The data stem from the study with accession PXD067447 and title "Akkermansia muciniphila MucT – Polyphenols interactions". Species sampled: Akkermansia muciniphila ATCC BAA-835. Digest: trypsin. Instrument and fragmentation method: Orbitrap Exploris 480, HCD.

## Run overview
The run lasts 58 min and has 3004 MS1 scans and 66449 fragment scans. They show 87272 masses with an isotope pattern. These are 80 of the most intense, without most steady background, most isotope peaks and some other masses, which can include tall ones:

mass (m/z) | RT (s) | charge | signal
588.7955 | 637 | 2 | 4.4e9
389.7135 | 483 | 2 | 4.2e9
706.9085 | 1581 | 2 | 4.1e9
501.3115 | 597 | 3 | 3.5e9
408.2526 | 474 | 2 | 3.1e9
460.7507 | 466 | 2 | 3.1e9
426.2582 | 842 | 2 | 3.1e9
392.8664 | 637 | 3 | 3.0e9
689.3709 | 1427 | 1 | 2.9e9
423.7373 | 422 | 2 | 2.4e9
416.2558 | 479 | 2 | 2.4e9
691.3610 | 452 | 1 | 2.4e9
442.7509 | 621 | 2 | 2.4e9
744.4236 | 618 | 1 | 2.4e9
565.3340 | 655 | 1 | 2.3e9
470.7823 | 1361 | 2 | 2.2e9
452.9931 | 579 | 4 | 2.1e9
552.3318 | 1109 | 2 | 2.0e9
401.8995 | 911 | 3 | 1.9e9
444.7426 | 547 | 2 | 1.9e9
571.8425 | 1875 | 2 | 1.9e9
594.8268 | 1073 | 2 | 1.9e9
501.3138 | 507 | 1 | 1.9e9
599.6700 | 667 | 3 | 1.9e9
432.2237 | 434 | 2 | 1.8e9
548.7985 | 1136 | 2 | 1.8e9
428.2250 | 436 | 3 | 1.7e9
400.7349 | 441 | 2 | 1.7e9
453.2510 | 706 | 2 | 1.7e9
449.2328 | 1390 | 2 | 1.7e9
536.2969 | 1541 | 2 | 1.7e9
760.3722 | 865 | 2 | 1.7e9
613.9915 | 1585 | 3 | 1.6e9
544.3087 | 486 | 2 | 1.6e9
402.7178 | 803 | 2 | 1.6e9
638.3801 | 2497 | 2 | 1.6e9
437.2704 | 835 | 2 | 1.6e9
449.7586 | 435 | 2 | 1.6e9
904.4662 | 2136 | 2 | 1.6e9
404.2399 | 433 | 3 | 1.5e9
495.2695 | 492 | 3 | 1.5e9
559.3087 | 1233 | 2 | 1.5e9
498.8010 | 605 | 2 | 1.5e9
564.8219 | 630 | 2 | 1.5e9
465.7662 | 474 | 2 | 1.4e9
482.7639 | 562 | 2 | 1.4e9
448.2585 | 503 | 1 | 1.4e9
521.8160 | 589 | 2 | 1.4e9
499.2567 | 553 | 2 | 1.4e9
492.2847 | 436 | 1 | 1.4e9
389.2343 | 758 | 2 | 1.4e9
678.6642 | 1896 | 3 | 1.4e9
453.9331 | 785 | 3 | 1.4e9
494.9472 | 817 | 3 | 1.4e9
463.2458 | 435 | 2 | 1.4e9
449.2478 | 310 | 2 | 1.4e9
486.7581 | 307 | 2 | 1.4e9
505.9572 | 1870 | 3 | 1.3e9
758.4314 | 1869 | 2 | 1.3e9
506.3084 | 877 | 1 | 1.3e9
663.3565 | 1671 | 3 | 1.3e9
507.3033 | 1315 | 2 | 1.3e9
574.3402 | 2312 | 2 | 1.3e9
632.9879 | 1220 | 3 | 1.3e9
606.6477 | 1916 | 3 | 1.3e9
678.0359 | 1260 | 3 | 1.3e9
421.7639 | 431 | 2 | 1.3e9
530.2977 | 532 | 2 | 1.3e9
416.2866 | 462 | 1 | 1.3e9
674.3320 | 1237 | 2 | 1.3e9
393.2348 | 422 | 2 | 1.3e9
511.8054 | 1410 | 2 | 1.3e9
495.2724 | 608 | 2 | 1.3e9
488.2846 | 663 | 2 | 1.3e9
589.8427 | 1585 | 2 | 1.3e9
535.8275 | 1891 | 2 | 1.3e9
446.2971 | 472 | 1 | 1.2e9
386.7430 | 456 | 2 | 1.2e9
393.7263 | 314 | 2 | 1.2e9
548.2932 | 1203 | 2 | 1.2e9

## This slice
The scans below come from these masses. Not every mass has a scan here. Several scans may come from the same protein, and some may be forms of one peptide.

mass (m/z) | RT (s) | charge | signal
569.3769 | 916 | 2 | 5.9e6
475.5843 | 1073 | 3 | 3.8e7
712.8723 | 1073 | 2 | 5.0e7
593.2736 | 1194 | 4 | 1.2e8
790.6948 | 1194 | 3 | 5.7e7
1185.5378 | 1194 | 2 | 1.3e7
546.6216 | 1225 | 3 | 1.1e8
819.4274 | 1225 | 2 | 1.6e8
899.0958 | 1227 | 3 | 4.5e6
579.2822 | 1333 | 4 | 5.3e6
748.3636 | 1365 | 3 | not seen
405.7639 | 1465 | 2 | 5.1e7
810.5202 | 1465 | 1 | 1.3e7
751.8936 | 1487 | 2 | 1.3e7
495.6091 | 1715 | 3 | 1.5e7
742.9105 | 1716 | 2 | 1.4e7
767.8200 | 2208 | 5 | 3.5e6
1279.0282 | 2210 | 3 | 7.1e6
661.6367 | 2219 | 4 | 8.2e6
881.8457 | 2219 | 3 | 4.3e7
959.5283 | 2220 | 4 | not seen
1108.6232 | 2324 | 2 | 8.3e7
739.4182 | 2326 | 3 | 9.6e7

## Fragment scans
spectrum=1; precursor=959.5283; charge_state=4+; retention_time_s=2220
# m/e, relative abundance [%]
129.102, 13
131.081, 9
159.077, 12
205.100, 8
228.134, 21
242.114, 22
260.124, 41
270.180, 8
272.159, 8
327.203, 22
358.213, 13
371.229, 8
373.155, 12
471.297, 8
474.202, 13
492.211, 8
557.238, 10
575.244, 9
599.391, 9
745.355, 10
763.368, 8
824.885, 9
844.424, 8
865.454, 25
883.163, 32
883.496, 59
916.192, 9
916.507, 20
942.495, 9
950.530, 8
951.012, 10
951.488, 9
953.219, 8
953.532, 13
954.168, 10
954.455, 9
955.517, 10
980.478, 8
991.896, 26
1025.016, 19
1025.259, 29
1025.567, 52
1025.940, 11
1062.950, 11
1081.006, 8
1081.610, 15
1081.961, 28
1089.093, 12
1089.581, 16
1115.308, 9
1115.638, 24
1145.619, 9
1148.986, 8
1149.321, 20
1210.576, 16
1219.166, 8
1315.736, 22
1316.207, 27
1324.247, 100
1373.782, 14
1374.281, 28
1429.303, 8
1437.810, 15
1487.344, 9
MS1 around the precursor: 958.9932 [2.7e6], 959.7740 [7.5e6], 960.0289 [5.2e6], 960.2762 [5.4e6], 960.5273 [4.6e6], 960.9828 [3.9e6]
Fragment assignments: 1324.247 -> y24++, 883.496 -> y16++, 260.124 -> b3+, 883.163 -> y24+++, 1374.281 -> y25++ iso1, 991.896 -> y27+++, 865.454 -> y8+, 1115.638 -> y31+++ iso1, 1315.736 -> y24-NH3++, 327.203 -> int. VVQ, 242.114 -> b3-H2O+, 228.134 -> int. VQ, 1149.321 -> y32+++ iso1, 1025.016 -> y19++, 1089.581 -> b11+, 1210.576 -> y11+, 1437.810 -> y26++, 1081.610 -> y30+++, 1373.782 -> y25++, 358.213 -> int. PLF, 474.202 -> b5-H2O+, 373.155 -> b4-H2O+, 159.077 -> b2+, 1089.093 -> y20++, 745.355 -> b8-H2O+, 575.244 -> b6-H2O+, 1487.344 -> y27++, 1145.619 -> y21++, 131.081 -> a2+, 916.192 -> y25+++, 1115.308 -> y31+++, 844.424 -> b9-H2O+, 1148.986 -> y32+++, 471.297 -> int. PLFI, 980.478 -> y9+, 492.211 -> b5+, 1219.166 -> y22++, 763.368 -> b8+, 1429.303 -> y26-NH3++, 371.229 -> int. EKI
Match: SATMTTGLVVQVPLFIKPGEKISVKTEDGSYLGRVN 90%
From: Elongation factor P (efp, B2UQH2)

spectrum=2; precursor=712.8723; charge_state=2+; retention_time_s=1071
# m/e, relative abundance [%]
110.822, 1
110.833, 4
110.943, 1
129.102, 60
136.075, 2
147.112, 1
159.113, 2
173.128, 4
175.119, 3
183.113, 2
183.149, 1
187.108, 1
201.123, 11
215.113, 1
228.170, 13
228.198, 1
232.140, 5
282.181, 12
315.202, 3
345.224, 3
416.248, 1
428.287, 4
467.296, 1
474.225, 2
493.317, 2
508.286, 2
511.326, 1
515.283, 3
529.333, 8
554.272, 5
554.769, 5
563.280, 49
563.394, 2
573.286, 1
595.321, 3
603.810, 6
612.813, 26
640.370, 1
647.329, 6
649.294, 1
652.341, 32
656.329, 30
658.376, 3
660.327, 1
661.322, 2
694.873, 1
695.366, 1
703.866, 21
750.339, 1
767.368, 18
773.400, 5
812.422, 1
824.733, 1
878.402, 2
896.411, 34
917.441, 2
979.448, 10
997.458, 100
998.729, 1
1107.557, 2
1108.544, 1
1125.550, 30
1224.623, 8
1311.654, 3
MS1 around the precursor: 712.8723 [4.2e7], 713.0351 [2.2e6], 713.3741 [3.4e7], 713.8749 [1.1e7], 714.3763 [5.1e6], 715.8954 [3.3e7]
Fragment assignments: 997.458 -> y9+, 563.280 -> y10++, 896.411 -> y8+, 652.341 -> y6+, 656.329 -> y12++, 1125.550 -> y10+, 612.813 -> y11++, 703.866 -> prec-H2O++, 767.368 -> y7+, 228.170 -> int. VK, 282.181 -> b3-H2O+, 201.123 -> b2+, 979.448 -> y9-H2O+, 1224.623 -> y11+, 529.333 -> b5+, 647.329 -> y12-H2O++, 603.810 -> y11-H2O++, 554.769 -> y10-NH3++, 773.400 -> b7+, 232.140 -> y2+, 554.272 -> y10-H2O++, 428.287 -> b4+, 173.128 -> a2+, 315.202 -> int. SVK, 658.376 -> b6+, 1311.654 -> y12+, 175.119 -> y1+, 345.224 -> y3+, 595.321 -> y5+, 183.113 -> b2-H2O+, 508.286 -> y4+, 136.075 -> imm Y, 159.113 -> int. SV-CO, 878.402 -> y8-H2O+, 640.370 -> b6-H2O+, 215.113 -> y2-NH3+, 187.108 -> int. SV, 416.248 -> int. SVKT, 511.326 -> b5-H2O+, 812.422 -> b8-H2O+, 750.339 -> y7-NH3+
Match: ISVKTEDGSYLGR 99%
From: Elongation factor P (efp, B2UQH2)

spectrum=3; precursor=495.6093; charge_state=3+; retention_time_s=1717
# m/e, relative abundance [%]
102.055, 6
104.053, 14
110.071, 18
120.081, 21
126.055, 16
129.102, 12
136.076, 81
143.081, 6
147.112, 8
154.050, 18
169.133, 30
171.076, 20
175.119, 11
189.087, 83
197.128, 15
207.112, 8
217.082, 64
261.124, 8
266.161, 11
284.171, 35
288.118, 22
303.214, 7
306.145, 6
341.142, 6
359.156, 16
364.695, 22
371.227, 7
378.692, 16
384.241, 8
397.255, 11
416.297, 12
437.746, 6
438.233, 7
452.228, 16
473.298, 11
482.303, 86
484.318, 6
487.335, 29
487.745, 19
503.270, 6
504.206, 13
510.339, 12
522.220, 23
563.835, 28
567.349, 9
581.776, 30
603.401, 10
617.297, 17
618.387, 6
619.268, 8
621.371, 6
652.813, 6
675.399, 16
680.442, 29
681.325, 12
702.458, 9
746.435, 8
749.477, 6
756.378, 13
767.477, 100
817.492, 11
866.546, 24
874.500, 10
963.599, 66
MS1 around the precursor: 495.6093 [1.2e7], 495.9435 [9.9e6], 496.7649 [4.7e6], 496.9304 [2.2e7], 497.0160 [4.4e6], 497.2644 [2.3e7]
Fragment assignments: 767.477 -> y7+, 482.303 -> y9++, 189.087 -> a2+, 136.076 -> imm Y, 963.599 -> y9+, 217.082 -> b2+, 284.171 -> y2+, 169.133 -> int. PV-CO, 680.442 -> y6+, 563.835 -> y10++, 866.546 -> y8+, 522.220 -> b5+, 288.118 -> b3+, 110.071 -> imm H, 359.156 -> b4+, 197.128 -> int. PV, 504.206 -> b5-H2O+, 510.339 -> y4+, 129.102 -> y1-H2O+, 397.255 -> y3+, 473.298 -> y9-H2O++, 266.161 -> y2-H2O+, 567.349 -> int. PVSGLL, 619.268 -> b6+, 147.112 -> y1+, 384.241 -> y7++, 261.124 -> int. YP, 371.227 -> int. SGLL, 143.081 -> int. AA, 341.142 -> b4-H2O+, 306.145 -> int. AAY, 102.055 -> imm E
Match: SEAAYPVSGLLIHK 99%
From: Glycine dehydrogenase (decarboxylating) (gcvP, B2UNH4)

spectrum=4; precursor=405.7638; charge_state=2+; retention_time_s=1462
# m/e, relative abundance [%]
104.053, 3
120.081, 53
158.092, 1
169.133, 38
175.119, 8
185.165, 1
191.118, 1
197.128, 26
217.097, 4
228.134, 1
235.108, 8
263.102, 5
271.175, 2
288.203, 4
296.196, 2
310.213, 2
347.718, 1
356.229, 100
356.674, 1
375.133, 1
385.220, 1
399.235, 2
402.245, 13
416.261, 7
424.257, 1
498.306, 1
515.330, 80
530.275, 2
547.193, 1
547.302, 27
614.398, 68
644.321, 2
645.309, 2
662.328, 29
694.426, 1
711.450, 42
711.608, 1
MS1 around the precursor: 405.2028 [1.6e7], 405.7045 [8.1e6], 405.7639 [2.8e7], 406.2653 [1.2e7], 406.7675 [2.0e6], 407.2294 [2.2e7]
Fragment assignments: 356.229 -> y6++, 515.330 -> y4+, 614.398 -> y5+, 711.450 -> y6+, 169.133 -> a2+, 197.128 -> b2+, 402.245 -> y3+, 175.119 -> y1+, 288.203 -> y2+, 271.175 -> y2-NH3+, 310.213 -> int. PVI, 296.196 -> b3+, 385.220 -> y3-NH3+, 424.257 -> int. PVIN, 694.426 -> y6-NH3+, 228.134 -> int. IN, 498.306 -> y4-NH3+, 158.092 -> y1-NH3+, 347.718 -> y6-NH3++
Match: VPVINLR 99%
From: Elongation factor P (efp, B2UQH2)

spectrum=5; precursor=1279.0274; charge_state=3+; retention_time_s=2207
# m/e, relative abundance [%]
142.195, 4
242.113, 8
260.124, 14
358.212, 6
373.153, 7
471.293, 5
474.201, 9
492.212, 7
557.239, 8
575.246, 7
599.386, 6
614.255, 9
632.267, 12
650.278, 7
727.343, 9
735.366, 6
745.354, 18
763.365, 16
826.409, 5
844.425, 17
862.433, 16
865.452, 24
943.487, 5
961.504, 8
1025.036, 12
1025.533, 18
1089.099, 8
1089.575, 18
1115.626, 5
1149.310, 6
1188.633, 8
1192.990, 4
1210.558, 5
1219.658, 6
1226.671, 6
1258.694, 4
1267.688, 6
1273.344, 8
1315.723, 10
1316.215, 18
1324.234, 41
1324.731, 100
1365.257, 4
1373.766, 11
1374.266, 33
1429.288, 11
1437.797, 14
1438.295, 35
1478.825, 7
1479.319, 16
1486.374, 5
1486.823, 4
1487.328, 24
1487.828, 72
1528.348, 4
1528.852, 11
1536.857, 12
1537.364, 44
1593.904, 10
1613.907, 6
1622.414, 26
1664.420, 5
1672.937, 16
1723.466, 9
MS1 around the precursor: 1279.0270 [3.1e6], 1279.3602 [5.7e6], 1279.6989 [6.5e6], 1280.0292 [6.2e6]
Same neutral mass as scan 1, in a different charge state and at about the same time. Shared peaks include that scan's y8+, y11+, y19++, y20++, y24++, y25++, y26++ and y27++.
Fragment assignments: 1324.731 -> y24++ iso1, 1487.828 -> y27++ iso1, 1324.234 -> y24++, 1438.295 -> y26++ iso1, 1374.266 -> y25++ iso1, 865.452 -> y8+, 1487.328 -> y27++, 745.354 -> b8-H2O+, 1316.215 -> y24-NH3++ iso1, 1089.575 -> b11+, 1025.533 -> y19++ iso1, 844.425 -> b9-H2O+, 1479.319 -> y27-NH3++ iso1, 763.365 -> b8+, 862.433 -> b9+, 260.124 -> b3+, 1437.797 -> y26++, 632.267 -> b7-H2O+, 1536.857 -> y28++, 1025.036 -> y19++, 1373.766 -> y25++, 1429.288 -> y26-NH3++, 1528.852 -> y28-NH3++ iso1, 1315.723 -> y24-NH3++, 474.201 -> b5-H2O+, 1273.344 -> prec-NH3+++, 1188.633 -> b12+, 961.504 -> b10+, 1089.099 -> y20++, 242.113 -> b3-H2O+, 650.278 -> b7+, 373.153 -> b4-H2O+, 575.246 -> b6-H2O+, 492.212 -> b5+, 1478.825 -> y27-NH3++, 358.212 -> int. PLF, 1267.688 -> b13-H2O+, 1210.558 -> y11+, 943.487 -> b10-H2O+, 1365.257 -> y25-NH3++, 1528.348 -> y28-NH3++
Match: SATMTTGLVVQVPLFIKPGEKISVKTEDGSYLGRVN 90%
From: Elongation factor P (efp, B2UQH2)

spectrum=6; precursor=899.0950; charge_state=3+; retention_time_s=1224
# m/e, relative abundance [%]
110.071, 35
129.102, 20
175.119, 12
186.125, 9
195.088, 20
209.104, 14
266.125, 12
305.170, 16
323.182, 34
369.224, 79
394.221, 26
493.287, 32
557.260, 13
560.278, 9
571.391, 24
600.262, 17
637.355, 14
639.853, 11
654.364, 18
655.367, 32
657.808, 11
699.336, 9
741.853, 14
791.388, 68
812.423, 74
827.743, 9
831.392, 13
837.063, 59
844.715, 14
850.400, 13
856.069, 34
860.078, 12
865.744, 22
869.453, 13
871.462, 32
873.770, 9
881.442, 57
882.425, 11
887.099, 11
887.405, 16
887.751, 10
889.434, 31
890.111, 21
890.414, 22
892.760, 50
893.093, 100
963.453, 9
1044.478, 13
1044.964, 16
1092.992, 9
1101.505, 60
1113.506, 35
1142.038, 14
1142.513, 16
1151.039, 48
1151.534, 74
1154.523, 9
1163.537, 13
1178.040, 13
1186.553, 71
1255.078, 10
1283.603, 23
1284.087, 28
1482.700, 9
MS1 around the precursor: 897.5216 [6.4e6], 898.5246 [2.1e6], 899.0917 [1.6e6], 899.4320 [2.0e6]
Fragment assignments: no ion series assigned
Match: unassigned

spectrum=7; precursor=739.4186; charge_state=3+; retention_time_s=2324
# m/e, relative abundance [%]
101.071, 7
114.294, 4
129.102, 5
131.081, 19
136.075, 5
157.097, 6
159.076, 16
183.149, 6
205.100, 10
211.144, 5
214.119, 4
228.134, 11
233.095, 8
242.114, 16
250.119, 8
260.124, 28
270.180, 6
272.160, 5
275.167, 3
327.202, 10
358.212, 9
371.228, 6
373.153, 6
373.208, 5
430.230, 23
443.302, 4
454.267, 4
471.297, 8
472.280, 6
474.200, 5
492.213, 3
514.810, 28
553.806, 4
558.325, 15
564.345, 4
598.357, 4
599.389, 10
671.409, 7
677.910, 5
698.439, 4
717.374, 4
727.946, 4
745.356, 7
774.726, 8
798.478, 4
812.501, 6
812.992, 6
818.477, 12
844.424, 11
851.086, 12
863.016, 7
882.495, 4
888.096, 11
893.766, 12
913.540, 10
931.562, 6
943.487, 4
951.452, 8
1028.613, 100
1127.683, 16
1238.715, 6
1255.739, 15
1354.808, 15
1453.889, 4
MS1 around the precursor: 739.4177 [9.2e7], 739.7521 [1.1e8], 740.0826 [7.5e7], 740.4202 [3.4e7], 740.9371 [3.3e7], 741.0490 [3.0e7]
Relative to scan 5, the neutral mass is about 1618.83 Da lighter. The peaks in common include that scan's b3+ and b5+. Moved by the same mass, divided by the ion's charge: that scan's y24++ to 514.810 (y9++ here), y25++ to 564.345 (y10++ here), y27++ to 677.910 (y12++ here).
Fragment assignments: 1028.613 -> y9+, 260.124 -> b3+, 514.810 -> y9++, 430.230 -> y4+, 131.081 -> a2+, 159.076 -> b2+, 242.114 -> b3-H2O+, 1127.683 -> y10+, 1354.808 -> y12+, 1255.739 -> y11+, 558.325 -> y5+, 818.477 -> y7+, 228.134 -> int. VQ, 844.424 -> b9-H2O+, 327.202 -> y6-H2O++, 599.389 -> int. PLFIK, 913.540 -> y17++, 205.100 -> int. TM-CO, 358.212 -> int. PLF, 471.297 -> int. PLFI, 233.095 -> int. TM, 671.409 -> y6+, 863.016 -> y16++, 745.356 -> b8-H2O+, 101.071 -> imm Q, 812.501 -> y15++, 1238.715 -> y11-NH3+, 183.149 -> int. PL-CO, 270.180 -> int. GLV, 373.153 -> b4-H2O+, 931.562 -> y8+, 371.228 -> int. TGLV, 129.102 -> y1-H2O+, 677.910 -> y12++, 211.144 -> int. PL, 272.160 -> int. TGL, 373.208 -> int. TTGL, 474.200 -> b5-H2O+, 1453.889 -> y13+, 943.487 -> b10-H2O+, 564.345 -> y10++, 492.213 -> b5+
Match: SATMTTGLVVQVPLFIKPGEK 99%
From: Elongation factor P (efp, B2UQH2)

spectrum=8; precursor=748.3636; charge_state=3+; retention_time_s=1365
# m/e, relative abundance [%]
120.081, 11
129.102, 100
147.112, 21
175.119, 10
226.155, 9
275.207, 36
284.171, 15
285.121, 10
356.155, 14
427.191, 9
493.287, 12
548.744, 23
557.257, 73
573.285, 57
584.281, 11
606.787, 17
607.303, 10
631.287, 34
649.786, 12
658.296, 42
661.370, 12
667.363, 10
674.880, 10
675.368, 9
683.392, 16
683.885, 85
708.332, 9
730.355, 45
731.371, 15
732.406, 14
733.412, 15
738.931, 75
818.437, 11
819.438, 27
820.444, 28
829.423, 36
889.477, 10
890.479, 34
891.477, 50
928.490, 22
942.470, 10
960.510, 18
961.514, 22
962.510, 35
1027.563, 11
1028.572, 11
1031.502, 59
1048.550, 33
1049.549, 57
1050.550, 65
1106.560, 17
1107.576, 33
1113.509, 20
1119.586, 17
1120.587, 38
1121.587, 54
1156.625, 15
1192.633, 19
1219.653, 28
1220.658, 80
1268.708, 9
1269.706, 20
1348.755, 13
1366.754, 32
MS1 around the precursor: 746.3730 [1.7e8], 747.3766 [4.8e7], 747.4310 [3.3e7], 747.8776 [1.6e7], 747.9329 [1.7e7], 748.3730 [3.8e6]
Fragment assignments: 129.102 -> y1-H2O+, 557.257 -> b10++, 1031.502 -> y9+, 730.355 -> y6+, 658.296 -> b12++, 829.423 -> y7+, 631.287 -> y5+, 548.744 -> b10-NH3++, 928.490 -> y8+, 147.112 -> y1+, 1113.509 -> b10+, 606.787 -> b11++, 284.171 -> y2+, 649.786 -> b12-NH3++, 493.287 -> b5+
Match: KGHAVNYNNDVCVVVSMEHK 90%
From: Elongation factor P (efp, B2UQH2)

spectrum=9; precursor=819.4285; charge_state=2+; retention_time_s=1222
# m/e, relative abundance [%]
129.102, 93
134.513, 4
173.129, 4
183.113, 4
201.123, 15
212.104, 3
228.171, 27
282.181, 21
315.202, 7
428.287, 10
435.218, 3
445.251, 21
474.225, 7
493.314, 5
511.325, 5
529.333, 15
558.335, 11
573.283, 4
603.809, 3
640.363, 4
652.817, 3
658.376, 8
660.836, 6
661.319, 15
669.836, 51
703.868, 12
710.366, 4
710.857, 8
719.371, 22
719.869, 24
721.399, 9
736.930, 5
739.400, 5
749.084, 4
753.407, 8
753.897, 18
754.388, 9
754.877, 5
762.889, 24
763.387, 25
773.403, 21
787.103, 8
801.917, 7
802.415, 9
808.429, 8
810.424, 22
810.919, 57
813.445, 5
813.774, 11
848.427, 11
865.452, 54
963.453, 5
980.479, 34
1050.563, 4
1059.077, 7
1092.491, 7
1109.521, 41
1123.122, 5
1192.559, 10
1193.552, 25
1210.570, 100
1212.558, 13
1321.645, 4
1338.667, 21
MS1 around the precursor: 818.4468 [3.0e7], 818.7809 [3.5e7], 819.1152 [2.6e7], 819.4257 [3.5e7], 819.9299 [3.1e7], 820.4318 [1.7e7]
Relative to scan 2, the neutral mass is about 213.11 Da heavier. Recurring here: that scan's b2+, b4+, b5+, b6+ and b7+. Shifted by that mass: that scan's y2+ to 445.251 (y4+ here), y3+ to 558.335 (y5+ here), y4+ to 721.399 (y6+ here), y5+ to 808.429 (y7+ here), y6+ to 865.452 (y8+ here).
Fragment assignments: 1210.570 -> y11+, 810.919 -> prec-NH3++, 865.452 -> y8+, 669.836 -> y12++, 1109.521 -> y10+, 980.479 -> y9+, 228.171 -> int. VK, 763.387 -> y14++ iso1, 1193.552 -> y11-NH3+, 762.889 -> y14++, 719.869 -> y13++ iso1, 719.371 -> y13++, 810.424 -> prec-H2O++, 445.251 -> y4+, 773.403 -> b7+, 282.181 -> b3-H2O+, 1338.667 -> y12+, 201.123 -> b2+, 529.333 -> b5+, 661.319 -> y12-NH3++, 703.868 -> b13++, 558.335 -> y5+, 848.427 -> y8-NH3+, 1192.559 -> y11-H2O+, 428.287 -> b4+, 721.399 -> y6+, 808.429 -> y7+, 753.407 -> b14++, 658.376 -> b6+, 710.857 -> y13-NH3++, 1092.491 -> y10-NH3+, 315.202 -> int. SVK, 660.836 -> y12-H2O++, 511.325 -> b5-H2O+, 963.453 -> y9-NH3+, 640.363 -> b6-H2O+, 1321.645 -> y12-NH3+, 183.113 -> b2-H2O+, 710.366 -> y13-H2O++, 173.129 -> a2+
Match: ISVKTEDGSYLGRVN 99%
From: Elongation factor P (efp, B2UQH2)

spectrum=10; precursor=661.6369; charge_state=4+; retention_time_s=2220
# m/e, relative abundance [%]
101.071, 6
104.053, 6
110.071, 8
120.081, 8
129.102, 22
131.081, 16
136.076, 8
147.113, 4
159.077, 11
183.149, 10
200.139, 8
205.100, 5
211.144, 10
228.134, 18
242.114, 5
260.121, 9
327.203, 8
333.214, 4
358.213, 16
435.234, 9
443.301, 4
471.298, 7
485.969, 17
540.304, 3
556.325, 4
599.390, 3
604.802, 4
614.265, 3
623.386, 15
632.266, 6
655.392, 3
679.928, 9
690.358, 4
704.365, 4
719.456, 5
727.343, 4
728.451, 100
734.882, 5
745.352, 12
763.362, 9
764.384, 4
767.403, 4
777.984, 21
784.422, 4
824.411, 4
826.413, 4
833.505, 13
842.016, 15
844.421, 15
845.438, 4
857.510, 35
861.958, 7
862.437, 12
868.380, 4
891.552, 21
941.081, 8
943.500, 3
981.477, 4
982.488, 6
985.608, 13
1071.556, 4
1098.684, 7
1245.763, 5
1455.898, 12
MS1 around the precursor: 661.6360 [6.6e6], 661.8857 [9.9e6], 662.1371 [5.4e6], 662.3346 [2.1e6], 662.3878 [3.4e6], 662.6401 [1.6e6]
Compared with scan 7, this peptide measures about 427.28 Da heavier. Recurring here: that scan's b2+ and b3+. Moved by the same mass: scan 7's y4+ to 857.510 (y8+ here), y5+ to 985.608 (y9+ here), y6+ to 1098.684 (y10+ here), y7+ to 1245.763 (y11+ here), y9+ to 1455.898 (y13+ here).
Fragment assignments: 728.451 -> y13++, 857.510 -> y8+, 129.102 -> y1-H2O+, 777.984 -> y14++, 891.552 -> y16++, 228.134 -> int. VQ, 485.969 -> y13+++, 358.213 -> int. PLF, 131.081 -> a2+, 844.421 -> b9-H2O+, 842.016 -> y15++, 623.386 -> y11++, 985.608 -> y9+, 833.505 -> y15-NH3++, 1455.898 -> y13+, 745.352 -> b8-H2O+, 862.437 -> b9+, 159.077 -> b2+, 211.144 -> int. PL, 183.149 -> int. PL-CO, 763.362 -> b8+, 679.928 -> y12++, 260.121 -> b3+, 200.139 -> int. VQ-CO, 120.081 -> imm F, 941.081 -> y17++, 327.203 -> int. VVQ, 1098.684 -> y10+, 471.298 -> int. PLFI, 104.053 -> imm M, 101.071 -> imm Q, 632.266 -> b7-H2O+, 242.114 -> b3-H2O+, 719.456 -> y13-H2O++, 1245.763 -> y11+, 333.214 -> y3+, 1071.556 -> b11-H2O+, 147.113 -> y1+, 599.390 -> int. PLFIK, 943.500 -> b10-H2O+
Match: SATMTTGLVVQVPLFIKPGEKISVK 99%
From: Elongation factor P (efp, B2UQH2)

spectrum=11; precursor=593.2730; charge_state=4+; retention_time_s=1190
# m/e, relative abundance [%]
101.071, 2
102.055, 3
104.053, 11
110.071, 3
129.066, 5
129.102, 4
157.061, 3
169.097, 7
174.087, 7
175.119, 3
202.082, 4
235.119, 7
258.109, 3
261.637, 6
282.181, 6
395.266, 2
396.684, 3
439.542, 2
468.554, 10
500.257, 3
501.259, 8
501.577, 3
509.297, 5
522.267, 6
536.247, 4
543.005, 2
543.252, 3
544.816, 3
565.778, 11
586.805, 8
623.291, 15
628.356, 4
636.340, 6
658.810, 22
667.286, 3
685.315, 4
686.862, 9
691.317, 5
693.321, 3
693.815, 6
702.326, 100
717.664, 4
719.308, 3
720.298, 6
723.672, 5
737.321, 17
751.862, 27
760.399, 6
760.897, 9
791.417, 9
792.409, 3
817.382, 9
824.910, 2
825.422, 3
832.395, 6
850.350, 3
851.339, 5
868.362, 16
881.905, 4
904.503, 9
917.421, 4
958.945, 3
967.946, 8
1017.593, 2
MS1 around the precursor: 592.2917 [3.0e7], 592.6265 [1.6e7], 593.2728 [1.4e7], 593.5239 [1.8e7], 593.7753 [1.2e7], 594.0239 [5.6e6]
Fragment assignments: 702.326 -> y11++, 751.862 -> y12++, 658.810 -> y10++, 737.321 -> b7+, 868.362 -> b8+, 623.291 -> y9++, 565.778 -> y8++, 104.053 -> imm M, 468.554 -> y11+++, 817.382 -> y13++, 967.946 -> y16++, 501.259 -> y7++, 235.119 -> int. PH, 174.087 -> a2+, 693.815 -> y11-NH3++, 522.267 -> y4+, 261.637 -> y4++, 720.298 -> b7-NH3+, 851.339 -> b8-NH3+, 691.317 -> y17+++, 723.672 -> y18+++, 881.905 -> y14++, 917.421 -> y15++, 536.247 -> int. PHTAE, 202.082 -> b2+, 110.071 -> imm H, 693.321 -> y11-H2O++, 102.055 -> imm E, 667.286 -> int. PHTAEM, 501.577 -> y12+++, 850.350 -> b8-H2O+, 175.119 -> y1+, 958.945 -> y16-H2O++, 719.308 -> b7-H2O+, 543.252 -> y18++++ iso1, 439.542 -> y10+++, 543.005 -> y18++++
Match: NSPHTAEMVSADEWRHPYSR 99%
From: Glycine dehydrogenase (decarboxylating) (gcvP, B2UNH4)

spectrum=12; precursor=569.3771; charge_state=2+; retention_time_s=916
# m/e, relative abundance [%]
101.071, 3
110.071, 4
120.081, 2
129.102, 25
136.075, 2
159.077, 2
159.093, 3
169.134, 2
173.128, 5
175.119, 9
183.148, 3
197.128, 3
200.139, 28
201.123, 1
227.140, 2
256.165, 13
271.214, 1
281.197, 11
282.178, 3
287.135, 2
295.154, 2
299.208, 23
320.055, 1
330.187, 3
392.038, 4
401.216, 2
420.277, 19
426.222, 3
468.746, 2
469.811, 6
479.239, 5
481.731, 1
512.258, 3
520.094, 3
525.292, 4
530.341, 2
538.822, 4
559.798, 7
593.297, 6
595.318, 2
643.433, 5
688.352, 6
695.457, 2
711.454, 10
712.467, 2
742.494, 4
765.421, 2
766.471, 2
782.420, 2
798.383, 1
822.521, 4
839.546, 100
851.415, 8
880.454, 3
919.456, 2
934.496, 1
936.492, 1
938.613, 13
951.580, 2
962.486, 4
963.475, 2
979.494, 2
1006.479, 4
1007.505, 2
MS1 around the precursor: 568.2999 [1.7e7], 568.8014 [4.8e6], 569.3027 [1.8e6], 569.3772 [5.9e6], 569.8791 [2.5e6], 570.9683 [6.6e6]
Fragment assignments: 839.546 -> y7+, 200.139 -> b2+, 129.102 -> y1-H2O+, 299.208 -> b3+, 420.277 -> y7++, 938.613 -> y8+, 281.197 -> b3-H2O+, 469.811 -> y8++, 742.494 -> y6+, 822.521 -> y7-NH3+, 282.178 -> b3-NH3+, 197.128 -> int. VP, 169.134 -> int. VP-CO, 530.341 -> y4+, 271.214 -> a3+
Match: AKVPVINLRK 99%
From: Elongation factor P (efp, B2UQH2)

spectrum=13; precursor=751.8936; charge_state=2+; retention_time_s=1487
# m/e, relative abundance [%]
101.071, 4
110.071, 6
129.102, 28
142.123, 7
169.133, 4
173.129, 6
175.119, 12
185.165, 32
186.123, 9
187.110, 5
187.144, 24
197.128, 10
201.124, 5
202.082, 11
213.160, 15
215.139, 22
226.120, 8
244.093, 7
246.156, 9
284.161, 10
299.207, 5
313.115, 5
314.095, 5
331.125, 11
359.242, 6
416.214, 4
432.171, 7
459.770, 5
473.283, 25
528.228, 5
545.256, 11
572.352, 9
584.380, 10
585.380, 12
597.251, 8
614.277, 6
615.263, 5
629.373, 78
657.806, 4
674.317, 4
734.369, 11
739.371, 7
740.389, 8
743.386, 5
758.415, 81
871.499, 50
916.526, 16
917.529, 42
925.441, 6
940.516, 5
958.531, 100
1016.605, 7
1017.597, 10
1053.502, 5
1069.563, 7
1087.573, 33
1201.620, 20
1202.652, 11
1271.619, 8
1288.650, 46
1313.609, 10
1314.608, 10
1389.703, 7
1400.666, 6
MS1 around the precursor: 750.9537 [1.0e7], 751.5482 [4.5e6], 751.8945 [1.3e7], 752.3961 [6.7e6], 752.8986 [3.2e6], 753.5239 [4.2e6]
Fragment assignments: 958.531 -> y9+, 758.415 -> y7+, 629.373 -> y6+, 871.499 -> y8+, 1288.650 -> y12+, 1087.573 -> y10+, 473.283 -> y4+, 187.144 -> a2+, 215.139 -> b2+, 1201.620 -> y11+, 175.119 -> y1+, 331.125 -> int. SNE, 545.256 -> b5+, 202.082 -> int. SN, 284.161 -> b3-H2O+, 197.128 -> b2-H2O+, 246.156 -> y2+, 572.352 -> y5+, 1271.619 -> y12-NH3+, 244.093 -> int. NE, 432.171 -> int. TSNE, 1069.563 -> y10-H2O+, 1389.703 -> y13+, 614.277 -> b6-H2O+, 173.129 -> int. SL-CO, 359.242 -> y3+, 201.124 -> int. SL, 313.115 -> int. SNE-H2O, 743.386 -> prec-NH3++, 940.516 -> y9-H2O+, 615.263 -> b6-NH3+, 528.228 -> b5-NH3+, 416.214 -> b4+
Match: LTSNESLEGVNLAR 99%
From: Elongation factor P (efp, B2UQH2)

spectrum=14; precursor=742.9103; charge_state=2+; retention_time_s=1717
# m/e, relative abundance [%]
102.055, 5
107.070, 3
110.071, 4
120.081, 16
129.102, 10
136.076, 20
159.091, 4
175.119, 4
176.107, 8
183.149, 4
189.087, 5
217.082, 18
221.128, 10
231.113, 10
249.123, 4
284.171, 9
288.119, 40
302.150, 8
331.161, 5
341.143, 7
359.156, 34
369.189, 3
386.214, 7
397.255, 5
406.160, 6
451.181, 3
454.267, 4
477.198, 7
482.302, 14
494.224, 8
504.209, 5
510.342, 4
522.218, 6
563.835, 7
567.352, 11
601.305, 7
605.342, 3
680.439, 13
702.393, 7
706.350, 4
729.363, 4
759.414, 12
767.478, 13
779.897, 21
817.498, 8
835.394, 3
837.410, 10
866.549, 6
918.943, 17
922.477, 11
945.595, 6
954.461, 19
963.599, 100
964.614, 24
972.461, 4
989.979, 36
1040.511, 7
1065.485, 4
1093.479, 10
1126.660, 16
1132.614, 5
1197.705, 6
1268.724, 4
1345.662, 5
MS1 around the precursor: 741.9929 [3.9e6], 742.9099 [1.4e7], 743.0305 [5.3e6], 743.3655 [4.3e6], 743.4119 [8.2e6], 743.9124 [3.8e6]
The same neutral mass as scan 3, at another charge and at about the same time. Recurring here: scan 3's y3+, y4+, y6+, y7+, y8+, y9+, y9++ and y10++.
Fragment assignments: 963.599 -> y9+, 288.119 -> b3+, 359.156 -> b4+, 136.076 -> imm Y, 217.082 -> b2+, 1126.660 -> y10+, 482.302 -> y9++, 680.439 -> y6+, 767.478 -> y7+, 567.352 -> int. PVSGLL, 129.102 -> y1-H2O+, 284.171 -> y2+, 494.224 -> a5+, 563.835 -> y10++, 341.143 -> b4-H2O+, 1197.705 -> y11+, 866.549 -> y8+, 522.218 -> b5+, 945.595 -> y9-H2O+, 504.209 -> b5-H2O+, 189.087 -> a2+, 331.161 -> a4+, 102.055 -> imm E, 397.255 -> y3+, 510.342 -> y4+, 1268.724 -> y12+, 110.071 -> imm H, 454.267 -> int. PVSGL
Match: SEAAYPVSGLLIHK 99%
From: Glycine dehydrogenase (decarboxylating) (gcvP, B2UNH4)

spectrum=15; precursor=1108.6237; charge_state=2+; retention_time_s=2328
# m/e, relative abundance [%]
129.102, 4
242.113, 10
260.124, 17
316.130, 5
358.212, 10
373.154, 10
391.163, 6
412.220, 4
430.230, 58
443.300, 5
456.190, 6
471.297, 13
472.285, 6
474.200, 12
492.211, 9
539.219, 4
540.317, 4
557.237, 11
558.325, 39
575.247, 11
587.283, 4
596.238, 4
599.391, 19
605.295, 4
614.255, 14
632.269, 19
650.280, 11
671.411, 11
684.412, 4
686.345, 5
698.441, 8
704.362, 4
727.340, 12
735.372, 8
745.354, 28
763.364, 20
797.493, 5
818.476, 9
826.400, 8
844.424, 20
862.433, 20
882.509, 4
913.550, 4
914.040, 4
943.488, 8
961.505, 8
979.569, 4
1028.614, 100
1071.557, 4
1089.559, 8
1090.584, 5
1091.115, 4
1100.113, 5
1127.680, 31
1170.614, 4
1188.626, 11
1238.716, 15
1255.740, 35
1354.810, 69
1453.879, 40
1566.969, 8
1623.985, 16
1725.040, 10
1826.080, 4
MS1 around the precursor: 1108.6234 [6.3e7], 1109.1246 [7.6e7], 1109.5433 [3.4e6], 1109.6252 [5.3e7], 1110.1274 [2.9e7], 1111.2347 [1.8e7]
Same neutral mass as scan 7, at another charge and at about the same time. Shared peaks include scan 7's y6+, y7+, y9+, y10+, y11+, y12+, y13+ and y17++.
Fragment assignments: 1028.614 -> y9+, 1354.810 -> y12+, 430.230 -> y4+, 1453.879 -> y13+, 558.325 -> y5+, 1255.740 -> y11+, 1127.680 -> y10+, 745.354 -> b8-H2O+, 763.364 -> b8+, 844.424 -> b9-H2O+, 862.433 -> b9+, 599.391 -> int. PLFIK, 632.269 -> b7-H2O+, 260.124 -> b3+, 1623.985 -> y15+, 1238.716 -> y11-NH3+, 471.297 -> int. PLFI, 474.200 -> b5-H2O+, 650.280 -> b7+, 1188.626 -> b12+, 671.411 -> y6+, 575.247 -> b6-H2O+, 358.212 -> int. PLF, 242.113 -> b3-H2O+, 1725.040 -> y16+, 373.154 -> b4-H2O+, 818.476 -> y7+, 492.211 -> b5+, 961.505 -> b10+, 1566.969 -> y14+, 735.372 -> a8+, 1089.559 -> b11+, 943.488 -> b10-H2O+, 391.163 -> b4+, 1100.113 -> prec-NH3++, 1071.557 -> b11-H2O+, 1170.614 -> b12-H2O+, 1826.080 -> y17+, 412.220 -> y4-H2O+, 540.317 -> y5-H2O+, 913.550 -> y17++, 129.102 -> y1-H2O+
Match: SATMTTGLVVQVPLFIKPGEK 99%
From: Elongation factor P (efp, B2UQH2)

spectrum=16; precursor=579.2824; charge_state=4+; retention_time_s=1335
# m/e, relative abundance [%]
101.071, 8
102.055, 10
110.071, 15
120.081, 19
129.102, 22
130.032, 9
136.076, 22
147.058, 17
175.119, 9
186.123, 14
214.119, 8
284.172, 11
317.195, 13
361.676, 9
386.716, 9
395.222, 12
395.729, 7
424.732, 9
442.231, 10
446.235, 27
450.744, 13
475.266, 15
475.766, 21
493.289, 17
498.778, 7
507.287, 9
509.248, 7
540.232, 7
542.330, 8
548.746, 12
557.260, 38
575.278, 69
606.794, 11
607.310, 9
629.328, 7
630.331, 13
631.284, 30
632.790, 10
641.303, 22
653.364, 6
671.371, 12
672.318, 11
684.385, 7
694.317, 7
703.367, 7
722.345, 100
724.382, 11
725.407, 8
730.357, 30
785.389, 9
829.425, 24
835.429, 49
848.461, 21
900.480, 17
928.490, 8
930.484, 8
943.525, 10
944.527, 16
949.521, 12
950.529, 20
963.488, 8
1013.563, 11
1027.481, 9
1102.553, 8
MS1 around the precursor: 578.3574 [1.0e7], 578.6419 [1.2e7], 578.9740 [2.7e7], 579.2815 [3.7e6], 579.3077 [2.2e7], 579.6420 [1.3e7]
Fragment assignments: 557.260 -> b10++, 730.357 -> y6+, 631.284 -> y5+, 829.425 -> y7+, 136.076 -> imm Y, 129.102 -> y1-H2O+, 493.289 -> b5+, 110.071 -> imm H, 186.123 -> b2+, 548.746 -> b10-NH3++, 606.794 -> b11++, 284.172 -> y2+, 102.055 -> imm E, 928.490 -> y8+, 1102.553 -> y9+
Match: KGHAVNYNNDVC(pam)VVVSMEHK 40%
From: Elongation factor P (efp, B2UQH2), if the peptide is right

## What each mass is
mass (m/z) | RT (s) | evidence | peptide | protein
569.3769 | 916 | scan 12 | AKVPVINLRK | efp
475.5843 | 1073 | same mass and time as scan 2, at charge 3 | ISVKTEDGSYLGR | efp
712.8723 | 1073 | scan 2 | ISVKTEDGSYLGR | efp
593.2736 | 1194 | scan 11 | NSPHTAEMVSADEWRHPYSR | gcvP
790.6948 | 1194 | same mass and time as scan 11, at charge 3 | NSPHTAEMVSADEWRHPYSR | gcvP
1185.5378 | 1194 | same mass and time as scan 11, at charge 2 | NSPHTAEMVSADEWRHPYSR | gcvP
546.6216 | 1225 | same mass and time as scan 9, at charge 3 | ISVKTEDGSYLGRVN | efp
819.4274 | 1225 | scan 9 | ISVKTEDGSYLGRVN | efp
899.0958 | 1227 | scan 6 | unlabelled | -
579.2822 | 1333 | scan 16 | KGHAVNYNNDVC(pam)VVVSMEHK (only a guess) | efp, if the peptide is right
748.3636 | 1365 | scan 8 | KGHAVNYNNDVCVVVSMEHK | efp
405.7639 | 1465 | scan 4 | VPVINLR | efp
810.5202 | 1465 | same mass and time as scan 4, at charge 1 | VPVINLR | efp
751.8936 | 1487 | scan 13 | LTSNESLEGVNLAR | efp
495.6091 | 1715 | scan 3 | SEAAYPVSGLLIHK | gcvP
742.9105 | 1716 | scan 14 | SEAAYPVSGLLIHK | gcvP
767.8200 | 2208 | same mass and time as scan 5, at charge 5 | SATMTTGLVVQVPLFIKPGEKISVKTEDGSYLGRVN | efp
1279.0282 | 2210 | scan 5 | SATMTTGLVVQVPLFIKPGEKISVKTEDGSYLGRVN | efp
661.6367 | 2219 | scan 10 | SATMTTGLVVQVPLFIKPGEKISVK | efp
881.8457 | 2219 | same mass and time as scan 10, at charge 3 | SATMTTGLVVQVPLFIKPGEKISVK | efp
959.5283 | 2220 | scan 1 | SATMTTGLVVQVPLFIKPGEKISVKTEDGSYLGRVN | efp
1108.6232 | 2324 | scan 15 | SATMTTGLVVQVPLFIKPGEK | efp
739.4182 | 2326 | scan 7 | SATMTTGLVVQVPLFIKPGEK | efp

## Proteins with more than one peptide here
- Scans 1, 2, 4, 5, 7, 8, 9, 10, 12, 13 and 15: 9 peptides of Elongation factor P (efp, B2UQH2). These scans cover residues 2-30, 56-69 and 153-188 of its 188 residues. Scan 16 may belong here too.
- Scans 3, 11 and 14: 2 peptides of Glycine dehydrogenase (decarboxylating) (gcvP, B2UNH4). These scans cover residues 882-915 of its 948 residues.